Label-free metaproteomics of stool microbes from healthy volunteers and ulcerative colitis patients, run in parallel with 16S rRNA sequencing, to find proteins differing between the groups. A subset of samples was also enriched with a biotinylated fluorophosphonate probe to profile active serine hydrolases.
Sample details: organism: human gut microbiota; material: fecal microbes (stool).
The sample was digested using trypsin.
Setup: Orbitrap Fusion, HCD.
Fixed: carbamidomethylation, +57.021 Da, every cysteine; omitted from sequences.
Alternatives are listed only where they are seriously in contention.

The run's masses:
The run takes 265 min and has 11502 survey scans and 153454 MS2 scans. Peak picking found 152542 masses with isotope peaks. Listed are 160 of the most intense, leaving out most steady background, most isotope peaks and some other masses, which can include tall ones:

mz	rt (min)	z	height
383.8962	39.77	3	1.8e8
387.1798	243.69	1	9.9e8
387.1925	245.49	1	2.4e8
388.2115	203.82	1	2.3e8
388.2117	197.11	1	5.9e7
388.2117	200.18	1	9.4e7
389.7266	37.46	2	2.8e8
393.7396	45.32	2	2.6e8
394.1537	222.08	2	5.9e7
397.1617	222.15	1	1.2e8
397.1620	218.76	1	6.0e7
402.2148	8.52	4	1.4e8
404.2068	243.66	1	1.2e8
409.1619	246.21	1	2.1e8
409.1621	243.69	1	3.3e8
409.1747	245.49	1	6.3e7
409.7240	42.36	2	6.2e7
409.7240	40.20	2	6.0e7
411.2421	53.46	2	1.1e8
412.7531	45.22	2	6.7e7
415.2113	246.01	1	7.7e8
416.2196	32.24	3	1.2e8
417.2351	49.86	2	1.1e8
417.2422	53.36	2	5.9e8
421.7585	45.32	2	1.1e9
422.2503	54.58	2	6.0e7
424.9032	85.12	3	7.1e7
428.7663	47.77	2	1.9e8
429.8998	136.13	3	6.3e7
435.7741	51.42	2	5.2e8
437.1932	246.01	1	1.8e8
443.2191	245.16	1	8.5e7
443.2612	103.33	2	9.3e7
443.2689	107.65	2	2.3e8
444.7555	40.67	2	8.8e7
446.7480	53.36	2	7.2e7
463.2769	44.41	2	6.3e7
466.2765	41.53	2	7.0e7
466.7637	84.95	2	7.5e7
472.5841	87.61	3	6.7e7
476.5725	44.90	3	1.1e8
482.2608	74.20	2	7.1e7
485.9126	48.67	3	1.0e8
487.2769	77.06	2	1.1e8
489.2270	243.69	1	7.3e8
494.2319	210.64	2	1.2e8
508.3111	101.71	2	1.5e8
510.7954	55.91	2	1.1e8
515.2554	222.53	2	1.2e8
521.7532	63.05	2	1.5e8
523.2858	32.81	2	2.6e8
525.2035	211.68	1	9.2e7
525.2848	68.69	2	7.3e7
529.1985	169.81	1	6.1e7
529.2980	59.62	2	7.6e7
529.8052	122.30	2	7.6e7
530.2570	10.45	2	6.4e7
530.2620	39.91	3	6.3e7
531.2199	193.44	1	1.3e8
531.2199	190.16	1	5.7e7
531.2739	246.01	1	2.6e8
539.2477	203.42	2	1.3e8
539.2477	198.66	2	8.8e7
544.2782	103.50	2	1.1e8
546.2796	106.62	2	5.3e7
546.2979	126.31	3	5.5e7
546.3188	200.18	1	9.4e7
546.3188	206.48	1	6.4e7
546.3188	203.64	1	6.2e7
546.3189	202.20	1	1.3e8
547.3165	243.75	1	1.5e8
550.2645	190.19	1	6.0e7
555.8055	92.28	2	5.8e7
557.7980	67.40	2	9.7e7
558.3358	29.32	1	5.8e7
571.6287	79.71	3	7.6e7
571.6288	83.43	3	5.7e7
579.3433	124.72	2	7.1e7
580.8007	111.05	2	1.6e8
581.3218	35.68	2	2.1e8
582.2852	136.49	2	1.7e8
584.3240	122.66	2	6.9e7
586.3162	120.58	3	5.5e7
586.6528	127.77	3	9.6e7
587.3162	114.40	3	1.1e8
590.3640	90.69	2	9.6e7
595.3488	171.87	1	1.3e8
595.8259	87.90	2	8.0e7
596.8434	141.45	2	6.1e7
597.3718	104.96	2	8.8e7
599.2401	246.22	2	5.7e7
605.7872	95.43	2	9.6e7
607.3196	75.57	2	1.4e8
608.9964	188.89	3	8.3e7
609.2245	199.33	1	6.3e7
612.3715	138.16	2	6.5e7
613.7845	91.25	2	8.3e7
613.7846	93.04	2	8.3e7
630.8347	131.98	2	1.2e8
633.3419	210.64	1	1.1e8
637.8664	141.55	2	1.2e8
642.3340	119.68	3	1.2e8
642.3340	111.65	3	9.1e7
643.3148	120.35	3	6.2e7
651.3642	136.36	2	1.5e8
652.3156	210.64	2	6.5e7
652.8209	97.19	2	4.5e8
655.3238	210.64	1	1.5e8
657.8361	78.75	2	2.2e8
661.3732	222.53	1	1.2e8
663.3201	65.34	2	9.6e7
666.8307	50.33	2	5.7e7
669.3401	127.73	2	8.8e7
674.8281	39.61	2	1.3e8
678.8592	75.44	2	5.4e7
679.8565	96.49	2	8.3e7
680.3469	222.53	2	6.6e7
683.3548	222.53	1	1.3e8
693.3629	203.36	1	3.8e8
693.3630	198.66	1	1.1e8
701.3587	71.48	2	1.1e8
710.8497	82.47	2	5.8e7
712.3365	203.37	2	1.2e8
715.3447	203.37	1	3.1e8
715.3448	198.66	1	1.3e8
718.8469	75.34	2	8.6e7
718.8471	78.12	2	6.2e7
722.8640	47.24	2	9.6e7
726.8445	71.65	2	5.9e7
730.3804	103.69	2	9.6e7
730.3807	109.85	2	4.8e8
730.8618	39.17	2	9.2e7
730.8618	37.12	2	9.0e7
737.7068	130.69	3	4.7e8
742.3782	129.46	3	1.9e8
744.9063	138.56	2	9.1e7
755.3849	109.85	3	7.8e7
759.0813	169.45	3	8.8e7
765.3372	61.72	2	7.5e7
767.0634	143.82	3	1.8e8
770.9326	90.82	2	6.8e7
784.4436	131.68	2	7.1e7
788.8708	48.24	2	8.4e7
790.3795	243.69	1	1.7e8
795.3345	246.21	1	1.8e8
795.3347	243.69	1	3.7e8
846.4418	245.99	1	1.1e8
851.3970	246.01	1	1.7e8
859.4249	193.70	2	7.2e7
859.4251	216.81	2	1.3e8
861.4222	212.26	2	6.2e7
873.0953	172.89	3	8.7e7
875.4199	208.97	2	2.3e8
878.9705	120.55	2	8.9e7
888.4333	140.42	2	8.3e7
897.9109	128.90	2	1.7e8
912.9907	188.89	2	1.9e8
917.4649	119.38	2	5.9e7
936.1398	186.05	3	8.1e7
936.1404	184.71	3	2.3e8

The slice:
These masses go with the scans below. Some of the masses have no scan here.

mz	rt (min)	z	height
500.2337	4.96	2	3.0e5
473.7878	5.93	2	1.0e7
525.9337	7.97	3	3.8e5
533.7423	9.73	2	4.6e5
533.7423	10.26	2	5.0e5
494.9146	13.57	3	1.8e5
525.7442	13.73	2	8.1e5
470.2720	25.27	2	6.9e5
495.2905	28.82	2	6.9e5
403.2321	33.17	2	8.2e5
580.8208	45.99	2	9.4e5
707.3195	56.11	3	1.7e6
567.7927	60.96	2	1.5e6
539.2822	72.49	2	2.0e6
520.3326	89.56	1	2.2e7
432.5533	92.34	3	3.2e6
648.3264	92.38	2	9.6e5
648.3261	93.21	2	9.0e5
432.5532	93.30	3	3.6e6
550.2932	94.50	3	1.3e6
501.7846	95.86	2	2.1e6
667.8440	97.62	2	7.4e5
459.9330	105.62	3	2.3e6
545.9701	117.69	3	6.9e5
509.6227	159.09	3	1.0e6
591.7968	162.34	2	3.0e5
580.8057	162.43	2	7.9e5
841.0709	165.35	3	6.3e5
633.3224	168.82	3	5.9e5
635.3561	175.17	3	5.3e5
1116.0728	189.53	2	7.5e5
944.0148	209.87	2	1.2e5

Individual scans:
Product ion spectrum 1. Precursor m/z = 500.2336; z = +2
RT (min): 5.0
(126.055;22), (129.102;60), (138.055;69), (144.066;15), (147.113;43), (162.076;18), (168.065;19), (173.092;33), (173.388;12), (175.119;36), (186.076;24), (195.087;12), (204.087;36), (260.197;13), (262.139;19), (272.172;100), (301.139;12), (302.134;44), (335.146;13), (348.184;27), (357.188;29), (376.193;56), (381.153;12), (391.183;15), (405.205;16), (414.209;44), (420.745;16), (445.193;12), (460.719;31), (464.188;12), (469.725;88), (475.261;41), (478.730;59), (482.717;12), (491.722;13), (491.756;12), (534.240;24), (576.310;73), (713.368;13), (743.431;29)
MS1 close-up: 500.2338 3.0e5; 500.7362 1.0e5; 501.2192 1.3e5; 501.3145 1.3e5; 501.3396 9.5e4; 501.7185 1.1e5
Fragment annotation: 175.119 -> y1 +R; 376.193 -> y4 +GSG; 475.261 -> y5 +V; 576.310 -> y6 +T; 713.368 -> y7 +H; 357.188 -> y7^2+; 414.209 -> y9^2+ +GG; 348.184 -> y7-18^2+; 405.205 -> y9-18^2+; 491.722 -> prec-17^2+
Likeliest peptide: [Carbamyl]-EGGHTVGSGR, probable

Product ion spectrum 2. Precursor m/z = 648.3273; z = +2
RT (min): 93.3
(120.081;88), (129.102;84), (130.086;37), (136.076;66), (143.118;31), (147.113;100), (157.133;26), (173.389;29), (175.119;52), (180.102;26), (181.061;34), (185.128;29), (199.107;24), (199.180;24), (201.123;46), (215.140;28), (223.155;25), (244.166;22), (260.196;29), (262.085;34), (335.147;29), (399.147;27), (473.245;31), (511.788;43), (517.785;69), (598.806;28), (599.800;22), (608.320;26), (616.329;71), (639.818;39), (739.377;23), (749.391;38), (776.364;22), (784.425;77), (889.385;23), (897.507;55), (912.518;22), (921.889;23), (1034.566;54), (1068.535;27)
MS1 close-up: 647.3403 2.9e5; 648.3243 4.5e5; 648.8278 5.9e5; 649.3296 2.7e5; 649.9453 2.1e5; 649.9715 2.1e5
Fragment annotation: 147.113 -> y1 +K; 260.196 -> y2 +L; 784.425 -> y6; 897.507 -> y7 +I; 1034.566 -> y8 +H; 517.785 -> y8^2+; 262.085 -> b2 +NM[Oxidation]; 399.147 -> b3 +H; 889.385 -> b7; 129.102 -> y1-18; 130.086 -> y1-17; 335.147 -> b3-64; 616.329 -> prec-64^2+; 639.818 -> prec-17^2+; 120.081 -> imm(F)
Likeliest peptide: NM[Oxidation]HITEFFLK, secure

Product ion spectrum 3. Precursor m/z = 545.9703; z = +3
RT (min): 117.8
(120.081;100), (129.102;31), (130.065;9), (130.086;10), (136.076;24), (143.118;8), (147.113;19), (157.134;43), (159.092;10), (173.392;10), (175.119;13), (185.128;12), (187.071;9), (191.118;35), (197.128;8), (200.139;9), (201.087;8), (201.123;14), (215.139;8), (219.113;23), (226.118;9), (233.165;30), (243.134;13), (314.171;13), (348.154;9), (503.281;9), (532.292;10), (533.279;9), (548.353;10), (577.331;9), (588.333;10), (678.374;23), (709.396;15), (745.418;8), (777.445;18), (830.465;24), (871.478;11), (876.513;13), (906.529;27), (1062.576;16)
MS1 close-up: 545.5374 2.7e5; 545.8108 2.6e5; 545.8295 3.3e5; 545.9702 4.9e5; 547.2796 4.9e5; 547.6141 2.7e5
Fragment annotation: 147.113 -> y1 +K; 577.331 -> y5; 678.374 -> y6 +T; 777.445 -> y7 +V; 876.513 -> y8 +V; 503.281 -> y9^2+ +E; 1062.576 -> y10 +G; 588.333 -> y11^2+ +L; 709.396 -> y13^2+ +EL; 219.113 -> b2 +FA; 348.154 -> b3 +E; 129.102 -> y1-18; 130.086 -> y1-17; 191.118 -> a2; 187.071 -> GE internal; 201.087 -> AE internal; 201.123 -> VT internal; 215.139 -> EL-28 internal; 243.134 -> EL internal; 314.171 -> AEL internal; 120.081 -> imm(F)
Likeliest peptide: FAELLGEVVTNSTKK, secure

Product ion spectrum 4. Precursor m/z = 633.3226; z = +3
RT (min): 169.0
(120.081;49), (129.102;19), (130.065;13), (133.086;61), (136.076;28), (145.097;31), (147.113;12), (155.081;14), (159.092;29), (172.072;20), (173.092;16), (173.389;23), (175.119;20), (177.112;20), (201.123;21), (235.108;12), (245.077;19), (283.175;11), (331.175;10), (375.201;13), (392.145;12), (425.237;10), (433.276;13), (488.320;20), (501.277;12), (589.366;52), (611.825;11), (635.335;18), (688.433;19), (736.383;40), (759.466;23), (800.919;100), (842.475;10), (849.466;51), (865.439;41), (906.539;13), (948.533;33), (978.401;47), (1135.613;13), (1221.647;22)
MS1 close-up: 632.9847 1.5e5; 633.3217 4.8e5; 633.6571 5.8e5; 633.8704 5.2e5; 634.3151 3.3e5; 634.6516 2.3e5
Fragment annotation: 147.113 -> y1 +K; 433.276 -> y4 +TGK; 635.335 -> y6 +SD; 736.383 -> y7 +T; 849.466 -> y8 +I; 425.237 -> y8^2+; 948.533 -> y9 +V; 1221.647 -> y11 +SW; 173.092 -> b2 +AT; 129.102 -> y1-18; 155.081 -> b2-18; 145.097 -> a2; 392.145 -> EDF internal; 120.081 -> imm(F); 159.092 -> imm(W)
Likeliest peptide: ATEDFLSWVITSDTGKK, secure

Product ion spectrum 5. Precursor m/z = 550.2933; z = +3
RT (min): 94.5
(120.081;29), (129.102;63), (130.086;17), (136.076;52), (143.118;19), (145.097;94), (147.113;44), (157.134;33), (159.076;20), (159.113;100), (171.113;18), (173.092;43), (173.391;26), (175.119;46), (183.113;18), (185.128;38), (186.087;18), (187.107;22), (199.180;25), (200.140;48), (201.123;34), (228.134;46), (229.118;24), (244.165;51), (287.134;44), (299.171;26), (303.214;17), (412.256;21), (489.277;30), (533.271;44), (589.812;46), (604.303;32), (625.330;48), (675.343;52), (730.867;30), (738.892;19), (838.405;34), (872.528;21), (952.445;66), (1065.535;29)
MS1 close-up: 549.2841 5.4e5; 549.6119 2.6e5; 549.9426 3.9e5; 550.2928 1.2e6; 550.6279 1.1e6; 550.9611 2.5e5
Fragment annotation: 175.119 -> y1 +R; 303.214 -> y2 +K; 489.277 -> y4 +GE; 604.303 -> y5 +D; 675.343 -> y6 +A; 838.405 -> y7 +Y; 952.445 -> y8 +N; 1065.535 -> y9 +L; 533.271 -> y9^2+; 589.812 -> y10^2+ +L; 625.330 -> y11^2+ +A; 738.892 -> y13^2+ +NI; 173.092 -> b2 +TA; 287.134 -> b3 +N; 145.097 -> a2; 157.134 -> IA-28 internal; 185.128 -> IA internal; 186.087 -> AN internal; 200.140 -> NI-28 internal; 228.134 -> NI internal; 299.171 -> ANI internal; 412.256 -> NIAL internal; 136.076 -> imm(Y)
Likeliest peptide: TANIALLNYADGEKR, secure

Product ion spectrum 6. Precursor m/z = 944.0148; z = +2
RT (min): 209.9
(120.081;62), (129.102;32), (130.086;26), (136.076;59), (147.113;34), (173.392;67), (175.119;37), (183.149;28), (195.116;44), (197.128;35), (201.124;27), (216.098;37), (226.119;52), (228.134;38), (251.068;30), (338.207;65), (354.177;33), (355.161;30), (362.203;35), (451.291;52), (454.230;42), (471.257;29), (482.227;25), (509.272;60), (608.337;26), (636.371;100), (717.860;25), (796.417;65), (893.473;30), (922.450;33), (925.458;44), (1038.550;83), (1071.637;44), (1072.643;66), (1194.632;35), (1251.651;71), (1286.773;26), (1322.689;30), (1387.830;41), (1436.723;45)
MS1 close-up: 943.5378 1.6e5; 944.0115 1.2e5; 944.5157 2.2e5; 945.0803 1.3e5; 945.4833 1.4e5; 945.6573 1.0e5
Fragment annotation: 147.113 -> y1 +K; 362.203 -> y3 +QS; 509.272 -> y4 +F; 608.337 -> y5 +V; 796.417 -> y7 +ST; 925.458 -> y8 +E; 1038.550 -> y9 +L; 1194.632 -> y11 +GV; 1251.651 -> y12 +G; 1322.689 -> y13 +A; 1436.723 -> y14 +N; 338.207 -> b3 +[Gln->pyro-Glu]-QIL; 451.291 -> b4 +I; 636.371 -> b6 +NA; 129.102 -> y1-18; 130.086 -> y1-17; 197.128 -> a2; 201.124 -> TV internal; 216.098 -> QS internal; 228.134 -> IN internal; 120.081 -> imm(F)
Likeliest peptide: [Gln->pyro-Glu]-QILINAGGVLESTVFQSK, secure

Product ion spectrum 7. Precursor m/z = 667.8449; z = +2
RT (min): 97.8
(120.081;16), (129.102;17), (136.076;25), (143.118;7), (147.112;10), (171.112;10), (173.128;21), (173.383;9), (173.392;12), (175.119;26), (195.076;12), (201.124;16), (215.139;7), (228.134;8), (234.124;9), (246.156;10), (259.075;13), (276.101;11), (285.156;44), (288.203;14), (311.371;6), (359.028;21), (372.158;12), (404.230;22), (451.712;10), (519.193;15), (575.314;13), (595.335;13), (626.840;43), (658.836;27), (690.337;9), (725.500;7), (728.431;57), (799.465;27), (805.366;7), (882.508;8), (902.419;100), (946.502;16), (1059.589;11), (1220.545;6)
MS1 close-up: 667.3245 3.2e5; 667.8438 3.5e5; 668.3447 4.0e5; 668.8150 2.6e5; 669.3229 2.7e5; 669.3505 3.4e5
Fragment annotation: 175.119 -> y1 +R; 288.203 -> y2 +L; 728.431 -> y6; 799.465 -> y7 +A; 946.502 -> y8 +M[Oxidation]; 1059.589 -> y9 +I; 276.101 -> b2 +QM[Oxidation]; 882.508 -> y8-64; 259.075 -> b2-17; 372.158 -> b3-17; 519.193 -> b4-17; 658.836 -> prec-18^2+
Likeliest peptide: QM[Oxidation]IM[Oxidation]APTLELR, secure

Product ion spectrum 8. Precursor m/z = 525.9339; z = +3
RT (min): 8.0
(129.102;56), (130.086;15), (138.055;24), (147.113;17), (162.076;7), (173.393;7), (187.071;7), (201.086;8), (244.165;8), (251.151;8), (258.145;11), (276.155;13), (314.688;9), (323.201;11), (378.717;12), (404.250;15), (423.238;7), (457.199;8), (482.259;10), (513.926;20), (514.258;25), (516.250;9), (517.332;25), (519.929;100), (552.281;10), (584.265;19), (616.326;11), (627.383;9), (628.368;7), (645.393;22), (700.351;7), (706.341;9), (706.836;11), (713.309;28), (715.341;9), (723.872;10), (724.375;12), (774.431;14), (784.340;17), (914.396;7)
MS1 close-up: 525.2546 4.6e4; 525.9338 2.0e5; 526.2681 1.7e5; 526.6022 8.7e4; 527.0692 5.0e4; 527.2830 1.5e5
Fragment annotation: no ion series assigned
Likeliest peptide: not identified

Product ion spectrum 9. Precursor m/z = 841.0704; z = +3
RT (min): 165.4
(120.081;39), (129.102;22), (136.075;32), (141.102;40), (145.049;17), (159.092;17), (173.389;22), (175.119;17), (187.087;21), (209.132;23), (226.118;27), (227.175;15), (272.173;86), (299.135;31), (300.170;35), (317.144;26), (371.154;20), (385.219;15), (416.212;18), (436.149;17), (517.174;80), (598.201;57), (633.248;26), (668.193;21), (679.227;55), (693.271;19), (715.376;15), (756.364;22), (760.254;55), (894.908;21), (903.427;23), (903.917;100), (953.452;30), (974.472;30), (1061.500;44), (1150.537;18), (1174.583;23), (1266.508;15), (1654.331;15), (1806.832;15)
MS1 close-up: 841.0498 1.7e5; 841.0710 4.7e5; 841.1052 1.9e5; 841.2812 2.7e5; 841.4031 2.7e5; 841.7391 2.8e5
Fragment annotation: 385.219 -> y3 +HTK; 756.364 -> y7; 903.427 -> y8 +F; 974.472 -> y9 +A; 1061.500 -> y10 +S; 1174.583 -> y11 +L; 1806.832 -> y17; 903.917 -> y17^2+; 953.452 -> y18^2+ +V; 300.170 -> b2 +LW; 715.376 -> b6; 129.102 -> y1-18; 894.908 -> y17-18^2+; 272.173 -> a2; 299.135 -> STQ-18 internal; 317.144 -> STQ internal; 371.154 -> PSAD internal; 416.212 -> STQV internal; 633.248 -> PSADFD internal; 120.081 -> imm(F); 159.092 -> imm(W)
Likeliest peptide: LWSTQVPSADFDLSAFNAGEHTK, probable

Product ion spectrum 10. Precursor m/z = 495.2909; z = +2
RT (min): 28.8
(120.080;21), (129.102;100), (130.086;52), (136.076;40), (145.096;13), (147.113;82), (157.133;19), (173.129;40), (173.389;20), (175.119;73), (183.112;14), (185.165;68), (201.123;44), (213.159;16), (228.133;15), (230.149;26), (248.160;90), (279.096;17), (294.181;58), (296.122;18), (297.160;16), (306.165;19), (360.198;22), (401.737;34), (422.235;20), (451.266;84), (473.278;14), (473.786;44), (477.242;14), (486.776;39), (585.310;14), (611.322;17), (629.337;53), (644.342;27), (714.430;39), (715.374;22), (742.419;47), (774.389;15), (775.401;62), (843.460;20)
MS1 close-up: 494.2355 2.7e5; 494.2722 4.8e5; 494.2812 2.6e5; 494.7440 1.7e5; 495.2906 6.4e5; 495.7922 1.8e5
Fragment annotation: 147.113 -> y1 +K; 248.160 -> y2 +T; 629.337 -> b5; 742.419 -> b6 +I; 843.460 -> b7 +T; 422.235 -> b7^2+; 129.102 -> y1-18; 130.086 -> y1-17; 230.149 -> y2-18; 611.322 -> b5-18; 306.165 -> b5-18^2+; 714.430 -> a6; 486.776 -> prec-17^2+
Likeliest peptide: [Carbamyl]-RINTTITK, outside chance

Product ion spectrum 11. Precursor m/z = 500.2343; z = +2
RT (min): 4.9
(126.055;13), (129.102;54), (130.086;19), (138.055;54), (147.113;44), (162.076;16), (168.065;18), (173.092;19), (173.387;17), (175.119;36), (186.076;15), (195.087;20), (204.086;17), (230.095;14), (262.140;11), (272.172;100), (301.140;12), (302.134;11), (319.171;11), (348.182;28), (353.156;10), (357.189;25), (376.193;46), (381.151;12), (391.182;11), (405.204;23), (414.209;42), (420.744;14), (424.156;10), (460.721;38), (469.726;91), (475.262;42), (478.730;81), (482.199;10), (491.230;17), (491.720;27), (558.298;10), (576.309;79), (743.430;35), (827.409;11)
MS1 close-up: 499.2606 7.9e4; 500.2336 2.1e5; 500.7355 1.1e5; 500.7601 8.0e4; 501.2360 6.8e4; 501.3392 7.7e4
Same precursor as scan 1 and at about the same time. The peaks in common include scan 1's y1, y4, y5, y6, y7^2+ and y9^2+.
Fragment annotation: 175.119 -> y1 +R; 319.171 -> y3 +SG; 376.193 -> y4 +G; 475.262 -> y5 +V; 576.309 -> y6 +T; 357.189 -> y7^2+ +H; 827.409 -> y9 +GG; 414.209 -> y9^2+; 424.156 -> b4; 558.298 -> y6-18; 348.182 -> y7-18^2+; 405.204 -> y9-18^2+; 491.230 -> prec-18^2+; 491.720 -> prec-17^2+; 353.156 -> GGHT internal
Likeliest peptide: [Carbamyl]-EGGHTVGSGR, probable

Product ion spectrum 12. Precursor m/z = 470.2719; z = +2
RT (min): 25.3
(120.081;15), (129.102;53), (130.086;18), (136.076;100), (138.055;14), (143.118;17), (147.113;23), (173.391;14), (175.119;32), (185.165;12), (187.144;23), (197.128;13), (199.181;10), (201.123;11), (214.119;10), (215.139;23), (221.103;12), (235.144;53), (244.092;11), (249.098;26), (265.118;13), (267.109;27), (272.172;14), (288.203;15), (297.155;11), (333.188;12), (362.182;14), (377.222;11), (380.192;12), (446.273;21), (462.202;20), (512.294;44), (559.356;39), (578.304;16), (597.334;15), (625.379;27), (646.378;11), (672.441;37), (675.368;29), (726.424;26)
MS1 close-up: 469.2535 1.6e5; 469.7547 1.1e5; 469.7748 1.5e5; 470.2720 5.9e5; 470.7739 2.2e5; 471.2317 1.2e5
Fragment annotation: 175.119 -> y1 +R; 333.188 -> y3 +AS; 446.273 -> y4 +L; 559.356 -> y5 +L; 672.441 -> y6 +I; 267.109 -> b2 +EH; 380.192 -> b3 +I; 249.098 -> b2-18; 362.182 -> b3-18
Likeliest peptide: EHILLASR at M+1, favoured

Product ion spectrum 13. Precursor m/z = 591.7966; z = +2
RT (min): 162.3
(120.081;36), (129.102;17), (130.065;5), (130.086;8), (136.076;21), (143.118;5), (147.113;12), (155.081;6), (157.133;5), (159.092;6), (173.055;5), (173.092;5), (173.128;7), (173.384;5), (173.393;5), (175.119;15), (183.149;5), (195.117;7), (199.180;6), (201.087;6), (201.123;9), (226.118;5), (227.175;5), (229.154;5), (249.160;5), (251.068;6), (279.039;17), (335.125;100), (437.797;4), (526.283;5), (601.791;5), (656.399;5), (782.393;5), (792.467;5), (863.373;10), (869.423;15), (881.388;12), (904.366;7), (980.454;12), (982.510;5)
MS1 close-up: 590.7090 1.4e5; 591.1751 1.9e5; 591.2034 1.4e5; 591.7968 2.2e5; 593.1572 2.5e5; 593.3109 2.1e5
Fragment annotation: 782.393 -> y7; 869.423 -> y8 +S; 982.510 -> y9 +I; 201.087 -> b2 +EA; 881.388 -> b8; 980.454 -> b9 +V; 863.373 -> b8-18; 173.092 -> a2
Likeliest peptide: EAISSIEEVLA with a sodium ion in place of a proton (+21.982 Da) (unlocalised), probable

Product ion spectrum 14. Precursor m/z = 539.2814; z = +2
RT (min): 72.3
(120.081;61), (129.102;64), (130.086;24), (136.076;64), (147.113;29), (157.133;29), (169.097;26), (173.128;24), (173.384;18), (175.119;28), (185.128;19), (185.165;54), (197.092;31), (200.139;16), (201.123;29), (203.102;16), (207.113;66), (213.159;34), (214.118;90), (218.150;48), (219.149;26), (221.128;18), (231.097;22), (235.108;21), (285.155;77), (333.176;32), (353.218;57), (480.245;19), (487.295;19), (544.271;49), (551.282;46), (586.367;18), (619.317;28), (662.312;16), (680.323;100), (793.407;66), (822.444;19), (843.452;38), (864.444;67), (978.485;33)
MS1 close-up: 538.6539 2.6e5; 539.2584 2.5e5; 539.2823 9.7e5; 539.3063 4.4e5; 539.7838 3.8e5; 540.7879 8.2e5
Fragment annotation: no ion series assigned
Likeliest peptide: not identified

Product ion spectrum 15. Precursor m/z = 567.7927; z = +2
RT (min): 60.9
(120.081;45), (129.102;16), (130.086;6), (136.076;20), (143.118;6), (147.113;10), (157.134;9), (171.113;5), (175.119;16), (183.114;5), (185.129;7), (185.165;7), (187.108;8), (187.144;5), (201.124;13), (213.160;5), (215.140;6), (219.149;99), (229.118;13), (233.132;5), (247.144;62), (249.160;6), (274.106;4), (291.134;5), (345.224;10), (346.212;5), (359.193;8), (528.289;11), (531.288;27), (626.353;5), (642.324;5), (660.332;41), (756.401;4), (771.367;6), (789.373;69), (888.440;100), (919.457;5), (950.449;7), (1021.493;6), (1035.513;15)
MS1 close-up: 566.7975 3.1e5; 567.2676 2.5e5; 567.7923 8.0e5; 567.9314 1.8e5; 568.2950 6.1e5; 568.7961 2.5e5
Fragment annotation: 175.119 -> y1 +R; 345.224 -> y3 +GI; 531.288 -> y5 +GE; 660.332 -> y6 +E; 789.373 -> y7 +E; 888.440 -> y8 +V; 1035.513 -> y9 +F; 247.144 -> b2 +VF; 346.212 -> b3 +V; 642.324 -> y6-18; 771.367 -> y7-18; 219.149 -> a2; 143.118 -> GI-28 internal; 171.113 -> GI internal; 201.124 -> VE-28 internal; 229.118 -> VE internal; 120.081 -> imm(F)
Likeliest peptide: VFVEEGEGIR, secure

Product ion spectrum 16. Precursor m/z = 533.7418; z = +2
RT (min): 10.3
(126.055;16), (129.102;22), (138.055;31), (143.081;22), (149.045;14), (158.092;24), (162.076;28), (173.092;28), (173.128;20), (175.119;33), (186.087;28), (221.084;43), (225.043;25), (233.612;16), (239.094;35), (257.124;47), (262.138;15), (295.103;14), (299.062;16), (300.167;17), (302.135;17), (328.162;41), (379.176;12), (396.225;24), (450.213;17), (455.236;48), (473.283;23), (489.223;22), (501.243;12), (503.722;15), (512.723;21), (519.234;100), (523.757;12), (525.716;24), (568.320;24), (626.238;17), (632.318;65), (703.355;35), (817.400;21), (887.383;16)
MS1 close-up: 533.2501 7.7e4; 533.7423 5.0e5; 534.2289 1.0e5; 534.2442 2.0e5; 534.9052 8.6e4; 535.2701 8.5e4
Fragment annotation: 175.119 -> y1 +R; 626.238 -> y5; 143.081 -> b2 +AA; 257.124 -> b3 +N; 328.162 -> b4 +A; 158.092 -> y1-17; 300.167 -> a4
Likeliest peptide: AANALCAGM[Dioxidation]R, probable

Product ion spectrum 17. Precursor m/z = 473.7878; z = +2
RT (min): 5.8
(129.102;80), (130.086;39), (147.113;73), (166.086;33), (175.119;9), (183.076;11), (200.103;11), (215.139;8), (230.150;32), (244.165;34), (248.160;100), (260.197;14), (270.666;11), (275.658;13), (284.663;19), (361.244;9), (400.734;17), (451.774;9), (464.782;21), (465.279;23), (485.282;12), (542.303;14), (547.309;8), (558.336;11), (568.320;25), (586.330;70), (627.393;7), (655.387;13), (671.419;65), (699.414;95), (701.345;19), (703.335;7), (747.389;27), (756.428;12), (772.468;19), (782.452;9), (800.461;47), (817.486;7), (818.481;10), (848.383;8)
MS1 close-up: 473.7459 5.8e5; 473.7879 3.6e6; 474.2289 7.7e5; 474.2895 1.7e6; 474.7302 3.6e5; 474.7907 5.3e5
Fragment annotation: 147.113 -> y1 +K; 248.160 -> y2 +T; 361.244 -> y3 +I; 485.282 -> b4; 586.330 -> b5 +T; 699.414 -> b6 +I; 800.461 -> b7 +T; 400.734 -> b7^2+; 129.102 -> y1-18; 130.086 -> y1-17; 230.150 -> y2-18; 568.320 -> b5-18; 284.663 -> b5-18^2+; 782.452 -> b7-18; 558.336 -> a5; 671.419 -> a6; 772.468 -> a7; 464.782 -> prec-18^2+; 465.279 -> prec-17^2+; 215.139 -> TI internal
Likeliest peptide: RINTTITK, probable

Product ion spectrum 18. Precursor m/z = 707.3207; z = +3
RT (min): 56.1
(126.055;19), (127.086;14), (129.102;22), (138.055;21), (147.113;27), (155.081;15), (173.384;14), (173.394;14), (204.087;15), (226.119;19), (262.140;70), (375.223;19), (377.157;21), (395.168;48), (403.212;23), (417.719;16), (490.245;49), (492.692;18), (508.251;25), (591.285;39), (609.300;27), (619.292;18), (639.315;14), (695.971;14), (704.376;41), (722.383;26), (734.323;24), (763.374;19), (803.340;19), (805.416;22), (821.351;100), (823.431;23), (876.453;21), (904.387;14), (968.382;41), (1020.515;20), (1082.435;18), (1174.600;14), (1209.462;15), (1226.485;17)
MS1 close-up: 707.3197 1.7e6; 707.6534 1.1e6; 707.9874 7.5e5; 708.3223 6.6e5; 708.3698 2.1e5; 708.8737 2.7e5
Fragment annotation: 147.113 -> y1 +K; 262.140 -> y2 +D; 375.223 -> y3 +I; 619.292 -> y5 +ED; 734.323 -> y6 +D; 821.351 -> y7 +S; 968.382 -> y8 +M[Oxidation]; 1082.435 -> y9 +N; 1226.485 -> y11 +GS; 395.168 -> b3 +EQH; 508.251 -> b4 +I; 609.300 -> b5 +T; 722.383 -> b6 +I; 823.431 -> b7 +T; 129.102 -> y1-18; 803.340 -> y7-18; 904.387 -> y8-64; 1209.462 -> y11-17; 377.157 -> b3-18; 591.285 -> b5-18; 704.376 -> b6-18; 805.416 -> b7-18; 403.212 -> b7-18^2+; 876.453 -> b8-18; 1020.515 -> b10-18
Likeliest peptide: EQHITITAGSNM[Oxidation]SDEDIDK, secure

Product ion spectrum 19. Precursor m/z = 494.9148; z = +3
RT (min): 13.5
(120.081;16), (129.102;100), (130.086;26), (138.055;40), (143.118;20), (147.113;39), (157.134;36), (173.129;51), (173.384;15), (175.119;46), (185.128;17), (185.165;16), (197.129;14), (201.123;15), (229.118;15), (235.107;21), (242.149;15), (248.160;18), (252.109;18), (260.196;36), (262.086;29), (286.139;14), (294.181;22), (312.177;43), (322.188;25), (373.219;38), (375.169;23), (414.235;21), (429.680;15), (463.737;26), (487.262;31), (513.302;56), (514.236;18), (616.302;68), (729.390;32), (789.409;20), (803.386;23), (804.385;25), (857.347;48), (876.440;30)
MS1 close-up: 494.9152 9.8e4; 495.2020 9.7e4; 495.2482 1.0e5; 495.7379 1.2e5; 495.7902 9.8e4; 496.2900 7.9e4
Fragment annotation: 175.119 -> y1 +R; 312.177 -> y2 +H; 514.236 -> y4 +SD; 857.347 -> y8; 414.235 -> b4; 513.302 -> b5 +V
Likeliest peptide: KGDIVIDGGNSDHR, probable

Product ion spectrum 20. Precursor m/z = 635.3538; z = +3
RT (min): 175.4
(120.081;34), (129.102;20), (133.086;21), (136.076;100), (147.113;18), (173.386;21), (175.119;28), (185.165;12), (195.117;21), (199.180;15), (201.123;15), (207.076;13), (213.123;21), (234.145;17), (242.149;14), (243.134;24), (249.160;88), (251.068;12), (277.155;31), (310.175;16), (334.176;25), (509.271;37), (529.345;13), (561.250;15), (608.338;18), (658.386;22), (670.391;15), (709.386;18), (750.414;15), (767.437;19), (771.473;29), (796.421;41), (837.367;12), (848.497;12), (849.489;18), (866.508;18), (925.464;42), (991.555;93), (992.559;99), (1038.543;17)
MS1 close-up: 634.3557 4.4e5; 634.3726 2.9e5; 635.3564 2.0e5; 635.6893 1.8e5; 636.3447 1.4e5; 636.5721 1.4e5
Against scan 6, this peptide measures about 17.02 Da heavier. Recurring here: scan 6's y1, y4, y5, y7, y8 and y9.
Fragment annotation: 147.113 -> y1 +K; 234.145 -> y2 +S; 509.271 -> y4 +FQ; 608.338 -> y5 +V; 709.386 -> y6 +T; 796.421 -> y7 +S; 925.464 -> y8 +E; 1038.543 -> y9 +L; 242.149 -> b2 +QI; 767.437 -> b8; 866.508 -> b9 +V; 129.102 -> y1-18; 750.414 -> b8-17; 848.497 -> b9-18; 849.489 -> b9-17; 120.081 -> imm(F)
Likeliest peptide: QILINAGGVLESTVFQSK, secure
Probable second peptide in the scan: YLGYLEQLLR/2 at m/z 634.36, with 175.119 -> y1; 277.155 -> b2; 334.176 -> b3; 529.345 -> y4; 658.386 -> y5; 771.473 -> y6; 991.555 -> y8

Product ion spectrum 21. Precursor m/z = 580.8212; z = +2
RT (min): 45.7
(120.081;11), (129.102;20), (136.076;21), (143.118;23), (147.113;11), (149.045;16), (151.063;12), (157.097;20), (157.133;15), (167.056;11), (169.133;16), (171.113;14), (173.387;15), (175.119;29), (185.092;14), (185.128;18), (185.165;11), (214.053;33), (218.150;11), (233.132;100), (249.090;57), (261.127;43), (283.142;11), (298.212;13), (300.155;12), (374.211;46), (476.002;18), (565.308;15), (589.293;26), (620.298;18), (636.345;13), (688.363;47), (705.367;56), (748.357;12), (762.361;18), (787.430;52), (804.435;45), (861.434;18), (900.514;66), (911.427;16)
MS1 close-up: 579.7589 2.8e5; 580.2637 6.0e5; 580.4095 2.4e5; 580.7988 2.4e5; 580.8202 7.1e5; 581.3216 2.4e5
Fragment annotation: no ion series assigned
Likeliest peptide: unknown

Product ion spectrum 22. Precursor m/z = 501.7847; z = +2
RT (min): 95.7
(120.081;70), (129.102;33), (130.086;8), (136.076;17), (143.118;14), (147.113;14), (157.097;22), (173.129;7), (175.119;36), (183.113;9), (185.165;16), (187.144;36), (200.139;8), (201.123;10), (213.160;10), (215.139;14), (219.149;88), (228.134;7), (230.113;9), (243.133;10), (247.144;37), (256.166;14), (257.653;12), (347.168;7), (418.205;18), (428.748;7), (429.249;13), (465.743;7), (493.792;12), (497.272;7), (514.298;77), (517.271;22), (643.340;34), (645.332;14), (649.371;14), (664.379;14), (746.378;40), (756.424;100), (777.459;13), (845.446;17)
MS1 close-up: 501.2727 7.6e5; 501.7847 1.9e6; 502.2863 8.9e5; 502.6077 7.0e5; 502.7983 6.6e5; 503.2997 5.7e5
Fragment annotation: 175.119 -> y1 +R; 514.298 -> y4 +PLE; 257.653 -> y4^2+; 643.340 -> y5 +E; 756.424 -> y6 +I; 247.144 -> b2 +FV; 497.272 -> y4-17; 219.149 -> a2; 185.165 -> VI-28 internal; 213.160 -> VI internal; 215.139 -> IE-28 internal; 243.133 -> IE internal; 120.081 -> imm(F)
Likeliest peptide: FVIEPLER, favoured

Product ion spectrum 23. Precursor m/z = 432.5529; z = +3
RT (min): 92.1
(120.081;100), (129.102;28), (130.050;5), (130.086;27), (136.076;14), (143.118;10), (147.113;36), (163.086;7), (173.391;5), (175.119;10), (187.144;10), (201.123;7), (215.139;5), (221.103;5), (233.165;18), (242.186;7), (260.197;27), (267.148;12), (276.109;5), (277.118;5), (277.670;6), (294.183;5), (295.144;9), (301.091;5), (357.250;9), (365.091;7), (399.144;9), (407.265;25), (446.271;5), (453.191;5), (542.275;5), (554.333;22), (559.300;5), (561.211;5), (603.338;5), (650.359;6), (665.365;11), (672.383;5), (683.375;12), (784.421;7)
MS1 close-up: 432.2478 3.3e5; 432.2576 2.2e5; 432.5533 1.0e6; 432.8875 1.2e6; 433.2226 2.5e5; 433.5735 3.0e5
The same neutral mass as scan 2, in a different charge state. Shared peaks include that scan's b3, y1, y2 and y6.
Fragment annotation: 147.113 -> y1 +K; 260.197 -> y2 +L; 407.265 -> y3 +F; 554.333 -> y4 +F; 277.670 -> y4^2+; 683.375 -> y5 +E; 784.421 -> y6 +T; 399.144 -> b3 +NM[Oxidation]H; 129.102 -> y1-18; 130.086 -> y1-17; 242.186 -> y2-18; 665.365 -> y5-18; 187.144 -> IT-28 internal; 215.139 -> IT internal; 267.148 -> FF-28 internal; 277.118 -> EF internal; 295.144 -> FF internal; 120.081 -> imm(F)
Likeliest peptide: NM[Oxidation]HITEFFLK, secure

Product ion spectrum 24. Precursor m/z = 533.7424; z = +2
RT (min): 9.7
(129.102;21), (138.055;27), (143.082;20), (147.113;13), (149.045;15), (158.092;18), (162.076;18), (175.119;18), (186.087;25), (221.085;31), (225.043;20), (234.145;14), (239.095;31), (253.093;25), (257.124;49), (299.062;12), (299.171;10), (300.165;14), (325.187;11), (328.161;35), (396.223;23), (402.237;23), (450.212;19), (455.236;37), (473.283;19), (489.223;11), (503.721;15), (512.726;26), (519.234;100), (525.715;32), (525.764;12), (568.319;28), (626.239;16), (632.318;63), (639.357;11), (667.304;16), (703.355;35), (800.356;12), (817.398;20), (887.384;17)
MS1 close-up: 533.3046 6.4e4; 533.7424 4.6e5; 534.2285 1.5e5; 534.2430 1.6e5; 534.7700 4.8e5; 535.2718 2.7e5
Same precursor as scan 16. Shared peaks include that scan's b2, b3, b4, y1 and y5.
Fragment annotation: 175.119 -> y1 +R; 626.239 -> y5; 143.082 -> b2 +AA; 257.124 -> b3 +N; 328.161 -> b4 +A; 158.092 -> y1-17; 300.165 -> a4
Likeliest peptide: AANALCAGM[Dioxidation]R, probable

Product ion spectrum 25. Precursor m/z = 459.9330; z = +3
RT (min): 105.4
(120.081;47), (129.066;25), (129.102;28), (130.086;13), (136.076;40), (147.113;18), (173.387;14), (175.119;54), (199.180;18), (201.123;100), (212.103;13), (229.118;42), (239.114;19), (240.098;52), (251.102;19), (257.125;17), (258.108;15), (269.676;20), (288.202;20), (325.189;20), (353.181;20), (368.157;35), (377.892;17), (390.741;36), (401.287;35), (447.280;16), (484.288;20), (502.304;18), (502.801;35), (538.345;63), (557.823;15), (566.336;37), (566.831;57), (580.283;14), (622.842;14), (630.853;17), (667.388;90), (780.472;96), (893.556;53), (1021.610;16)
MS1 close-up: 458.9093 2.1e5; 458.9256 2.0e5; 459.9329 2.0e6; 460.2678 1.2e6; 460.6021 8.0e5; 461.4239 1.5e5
Fragment annotation: 175.119 -> y1 +R; 288.202 -> y2 +L; 401.287 -> y3 +L; 538.345 -> y4 +H; 269.676 -> y4^2+; 667.388 -> y5 +E; 780.472 -> y6 +I; 390.741 -> y6^2+; 893.556 -> y7 +I; 447.280 -> y7^2+; 1021.610 -> y8 +Q; 229.118 -> b2 +VE; 325.189 -> y5-18^2+; 502.304 -> y8-18^2+; 502.801 -> y8-17^2+; 566.336 -> y9-18^2+; 566.831 -> y9-17^2+; 630.853 -> y10-18^2+; 201.123 -> a2; 240.098 -> EQ-18 internal; 257.125 -> QQ internal; 258.108 -> EQ internal
Likeliest peptide: VEQQIIEHLLR, secure

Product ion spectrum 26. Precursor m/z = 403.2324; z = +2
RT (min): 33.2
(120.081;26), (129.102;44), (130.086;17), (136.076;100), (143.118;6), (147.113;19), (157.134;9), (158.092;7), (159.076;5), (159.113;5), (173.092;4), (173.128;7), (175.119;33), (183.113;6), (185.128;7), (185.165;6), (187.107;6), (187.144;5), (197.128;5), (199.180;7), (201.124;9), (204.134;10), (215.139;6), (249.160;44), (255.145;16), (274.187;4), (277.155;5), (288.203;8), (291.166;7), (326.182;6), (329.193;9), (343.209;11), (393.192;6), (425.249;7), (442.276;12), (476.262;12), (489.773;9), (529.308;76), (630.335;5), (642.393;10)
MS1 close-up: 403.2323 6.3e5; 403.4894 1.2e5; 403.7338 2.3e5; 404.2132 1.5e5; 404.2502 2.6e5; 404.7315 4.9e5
Fragment annotation: 175.119 -> y1 +R; 343.209 -> y3 +AP; 442.276 -> y4 +V; 529.308 -> y5 +S; 642.393 -> y6 +L; 277.155 -> b2 +YL; 158.092 -> y1-17; 255.145 -> y2-17; 326.182 -> y3-17; 425.249 -> y4-17; 249.160 -> a2; 159.113 -> SV-28 internal; 173.128 -> LS-28 internal; 183.113 -> LS-18 internal; 187.107 -> SV internal; 201.124 -> LS internal; 136.076 -> imm(Y)
Likeliest peptide: YLSVAPR, probable

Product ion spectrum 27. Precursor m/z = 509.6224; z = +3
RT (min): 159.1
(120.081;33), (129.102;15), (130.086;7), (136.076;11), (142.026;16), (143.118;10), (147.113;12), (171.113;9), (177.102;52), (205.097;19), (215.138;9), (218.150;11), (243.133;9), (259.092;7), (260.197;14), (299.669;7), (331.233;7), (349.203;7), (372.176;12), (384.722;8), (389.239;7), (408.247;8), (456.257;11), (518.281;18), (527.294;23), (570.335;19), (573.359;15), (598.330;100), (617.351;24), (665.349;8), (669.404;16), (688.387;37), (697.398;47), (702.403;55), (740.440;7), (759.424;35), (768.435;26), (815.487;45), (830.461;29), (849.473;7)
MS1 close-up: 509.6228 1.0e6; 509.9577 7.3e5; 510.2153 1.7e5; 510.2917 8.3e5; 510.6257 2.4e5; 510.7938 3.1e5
Fragment annotation: 147.113 -> y1 +K; 260.197 -> y2 +L; 389.239 -> y3 +E; 518.281 -> y4 +E; 617.351 -> y5 +V; 688.387 -> y6 +A; 759.424 -> y7 +A; 830.461 -> y8 +A; 456.257 -> b4; 527.294 -> b5 +A; 598.330 -> b6 +A; 299.669 -> b6^2+; 697.398 -> b7 +V; 349.203 -> b7^2+; 768.435 -> b8 +A; 384.722 -> b8^2+; 129.102 -> y1-18; 130.086 -> y1-17; 570.335 -> a6; 669.404 -> a7; 740.440 -> a8; 143.118 -> GI-28 internal; 171.113 -> GI internal; 215.138 -> IE-28 internal; 243.133 -> IE internal; 259.092 -> EE internal; 372.176 -> EEL internal
Likeliest peptide: RGIEAAVAAAVEELK, secure

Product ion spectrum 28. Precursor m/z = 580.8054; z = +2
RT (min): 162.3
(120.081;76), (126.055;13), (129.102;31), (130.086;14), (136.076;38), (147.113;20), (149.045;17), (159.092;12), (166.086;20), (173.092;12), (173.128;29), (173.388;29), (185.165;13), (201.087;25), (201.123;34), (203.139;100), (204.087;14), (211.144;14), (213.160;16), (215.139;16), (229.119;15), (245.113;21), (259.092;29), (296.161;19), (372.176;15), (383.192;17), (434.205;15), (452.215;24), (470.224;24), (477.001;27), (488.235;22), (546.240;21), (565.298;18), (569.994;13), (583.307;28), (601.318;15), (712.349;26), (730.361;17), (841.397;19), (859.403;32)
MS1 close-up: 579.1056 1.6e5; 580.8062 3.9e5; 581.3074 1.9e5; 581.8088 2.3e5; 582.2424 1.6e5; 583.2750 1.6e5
Fragment annotation: 203.139 -> y2 +LA; 201.087 -> b2 +EA; 488.235 -> b5 +ISS; 601.318 -> b6 +I; 730.361 -> b7 +E; 859.403 -> b8 +E; 296.161 -> b3-18; 383.192 -> b4-18; 470.224 -> b5-18; 583.307 -> b6-18; 712.349 -> b7-18; 841.397 -> b8-18; 173.092 -> a2; 372.176 -> IEE internal
Likeliest peptide: EAISSIEEVLA, secure

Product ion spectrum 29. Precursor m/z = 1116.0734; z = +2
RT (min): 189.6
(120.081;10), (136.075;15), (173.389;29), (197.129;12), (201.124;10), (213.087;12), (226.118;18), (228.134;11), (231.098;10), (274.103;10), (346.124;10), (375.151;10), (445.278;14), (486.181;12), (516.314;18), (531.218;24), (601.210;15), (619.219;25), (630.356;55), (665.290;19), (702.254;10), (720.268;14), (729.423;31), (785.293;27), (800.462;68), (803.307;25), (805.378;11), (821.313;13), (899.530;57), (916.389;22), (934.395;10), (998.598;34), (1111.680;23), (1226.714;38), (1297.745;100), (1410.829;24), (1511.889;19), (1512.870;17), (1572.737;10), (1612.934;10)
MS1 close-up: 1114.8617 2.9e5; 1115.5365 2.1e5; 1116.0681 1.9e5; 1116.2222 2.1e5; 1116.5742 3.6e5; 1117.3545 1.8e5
Fragment annotation: 445.278 -> y4; 516.314 -> y5 +A; 630.356 -> y6 +N; 729.423 -> y7 +V; 800.462 -> y8 +A; 899.530 -> y9 +V; 998.598 -> y10 +V; 1111.680 -> y11 +L; 1226.714 -> y12 +D; 1297.745 -> y13 +A; 1410.829 -> y14 +I; 1511.889 -> y15 +T; 1612.934 -> y16 +T; 274.103 -> b3 +SGE; 375.151 -> b4 +T; 619.219 -> b6 +ED; 720.268 -> b7 +T; 821.313 -> b8 +T; 934.395 -> b9 +I; 486.181 -> b5-18; 601.210 -> b6-18; 702.254 -> b7-18; 803.307 -> b8-18; 916.389 -> b9-18; 213.087 -> ET-18 internal; 231.098 -> ET internal; 346.124 -> TED internal
Likeliest peptide: SGETEDTTIADLVVAVNAGQIK, secure

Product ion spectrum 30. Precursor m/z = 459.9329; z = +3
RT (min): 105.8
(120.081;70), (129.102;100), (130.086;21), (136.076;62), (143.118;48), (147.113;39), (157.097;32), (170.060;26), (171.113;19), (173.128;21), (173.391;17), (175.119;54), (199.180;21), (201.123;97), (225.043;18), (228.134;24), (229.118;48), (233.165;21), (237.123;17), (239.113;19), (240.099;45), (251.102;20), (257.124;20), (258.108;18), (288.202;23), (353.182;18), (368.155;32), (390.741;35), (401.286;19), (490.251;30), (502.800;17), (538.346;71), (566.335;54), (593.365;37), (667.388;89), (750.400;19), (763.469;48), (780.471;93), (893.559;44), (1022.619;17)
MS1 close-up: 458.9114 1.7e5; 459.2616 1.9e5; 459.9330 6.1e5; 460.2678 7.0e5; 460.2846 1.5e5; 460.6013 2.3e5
The same precursor as scan 25 and at about the same time. The peaks in common include scan 25's y1, y2, y3, y4, y5, y6, y6^2+ and y7.
Fragment annotation: 175.119 -> y1 +R; 288.202 -> y2 +L; 401.286 -> y3 +L; 538.346 -> y4 +H; 667.388 -> y5 +E; 780.471 -> y6 +I; 390.741 -> y6^2+; 893.559 -> y7 +I; 229.118 -> b2 +VE; 502.800 -> y8-17^2+; 566.335 -> y9-18^2+; 201.123 -> a2; 240.099 -> EQ-18 internal; 257.124 -> QQ internal; 258.108 -> EQ internal
Likeliest peptide: VEQQIIEHLLR, secure

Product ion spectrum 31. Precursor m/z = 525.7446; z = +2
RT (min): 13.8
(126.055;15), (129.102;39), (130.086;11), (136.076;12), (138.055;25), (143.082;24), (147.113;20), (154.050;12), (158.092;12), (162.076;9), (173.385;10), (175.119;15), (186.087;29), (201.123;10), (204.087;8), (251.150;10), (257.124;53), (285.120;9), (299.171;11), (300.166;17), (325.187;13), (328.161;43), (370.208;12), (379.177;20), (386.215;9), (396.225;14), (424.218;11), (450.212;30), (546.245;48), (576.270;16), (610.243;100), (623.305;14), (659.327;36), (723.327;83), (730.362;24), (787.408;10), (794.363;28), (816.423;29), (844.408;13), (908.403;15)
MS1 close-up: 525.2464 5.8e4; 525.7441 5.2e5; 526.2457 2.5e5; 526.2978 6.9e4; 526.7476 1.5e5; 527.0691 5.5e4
Against scan 16, this peptide measures about 15.99 Da lighter. The peaks in common include that scan's b2, b3, b4 and y1. Shifted by that mass: scan 16's y5 to 610.243.
Fragment annotation: 175.119 -> y1 +R; 379.177 -> y3 +GM[Oxidation]; 450.212 -> y4 +A; 610.243 -> y5 +C; 723.327 -> y6 +L; 794.363 -> y7 +A; 908.403 -> y8 +N; 143.082 -> b2 +AA; 257.124 -> b3 +N; 328.161 -> b4 +A; 158.092 -> y1-17; 386.215 -> y4-64; 546.245 -> y5-64; 659.327 -> y6-64; 730.362 -> y7-64; 844.408 -> y8-64; 424.218 -> b5-17; 300.166 -> a4; 186.087 -> AN internal; 299.171 -> NAL internal; 370.208 -> ANAL internal
Likeliest peptide: AANALCAGM[Oxidation]R, secure

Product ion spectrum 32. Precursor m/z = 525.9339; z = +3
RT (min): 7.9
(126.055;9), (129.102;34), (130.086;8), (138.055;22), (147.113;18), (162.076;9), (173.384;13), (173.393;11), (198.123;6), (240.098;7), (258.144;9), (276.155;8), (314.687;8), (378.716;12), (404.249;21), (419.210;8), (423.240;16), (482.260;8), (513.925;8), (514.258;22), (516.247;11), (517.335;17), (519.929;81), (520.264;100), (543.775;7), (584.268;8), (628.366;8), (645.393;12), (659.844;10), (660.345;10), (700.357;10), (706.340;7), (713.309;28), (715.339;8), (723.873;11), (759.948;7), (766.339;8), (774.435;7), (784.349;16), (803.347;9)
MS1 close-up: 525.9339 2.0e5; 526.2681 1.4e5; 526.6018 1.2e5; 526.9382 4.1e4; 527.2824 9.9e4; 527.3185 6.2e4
Fragment annotation: no ion series assigned
Likeliest peptide: no confident match

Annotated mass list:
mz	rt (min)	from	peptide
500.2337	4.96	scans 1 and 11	[Carbamyl]-EGGHTVGSGR
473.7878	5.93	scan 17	RINTTITK
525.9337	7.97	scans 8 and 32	unknown
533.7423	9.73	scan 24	AANALCAGM[Dioxidation]R
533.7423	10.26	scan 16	AANALCAGM[Dioxidation]R
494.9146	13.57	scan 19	KGDIVIDGGNSDHR
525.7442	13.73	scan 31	AANALCAGM[Oxidation]R
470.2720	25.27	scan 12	EHILLASR at M+1 (uncertain)
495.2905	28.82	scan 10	[Carbamyl]-RINTTITK (only a guess)
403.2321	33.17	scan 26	YLSVAPR
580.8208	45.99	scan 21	unknown
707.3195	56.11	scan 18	EQHITITAGSNM[Oxidation]SDEDIDK
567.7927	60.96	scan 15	VFVEEGEGIR
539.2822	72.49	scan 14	unknown
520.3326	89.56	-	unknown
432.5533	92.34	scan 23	NM[Oxidation]HITEFFLK
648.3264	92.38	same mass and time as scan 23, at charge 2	NM[Oxidation]HITEFFLK
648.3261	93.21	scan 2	NM[Oxidation]HITEFFLK
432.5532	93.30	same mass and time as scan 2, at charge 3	NM[Oxidation]HITEFFLK
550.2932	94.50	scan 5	TANIALLNYADGEKR
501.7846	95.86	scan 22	FVIEPLER (uncertain)
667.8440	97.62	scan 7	QM[Oxidation]IM[Oxidation]APTLELR
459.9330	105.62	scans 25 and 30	VEQQIIEHLLR
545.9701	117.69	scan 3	FAELLGEVVTNSTKK
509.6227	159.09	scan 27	RGIEAAVAAAVEELK
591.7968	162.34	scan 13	EAISSIEEVLA, carrying a sodium ion in place of a proton (+21.982 Da) at an undetermined site
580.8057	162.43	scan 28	EAISSIEEVLA
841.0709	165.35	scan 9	LWSTQVPSADFDLSAFNAGEHTK
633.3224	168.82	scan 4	ATEDFLSWVITSDTGKK
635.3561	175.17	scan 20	QILINAGGVLESTVFQSK
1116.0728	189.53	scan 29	SGETEDTTIADLVVAVNAGQIK
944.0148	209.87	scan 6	[Gln->pyro-Glu]-QILINAGGVLESTVFQSK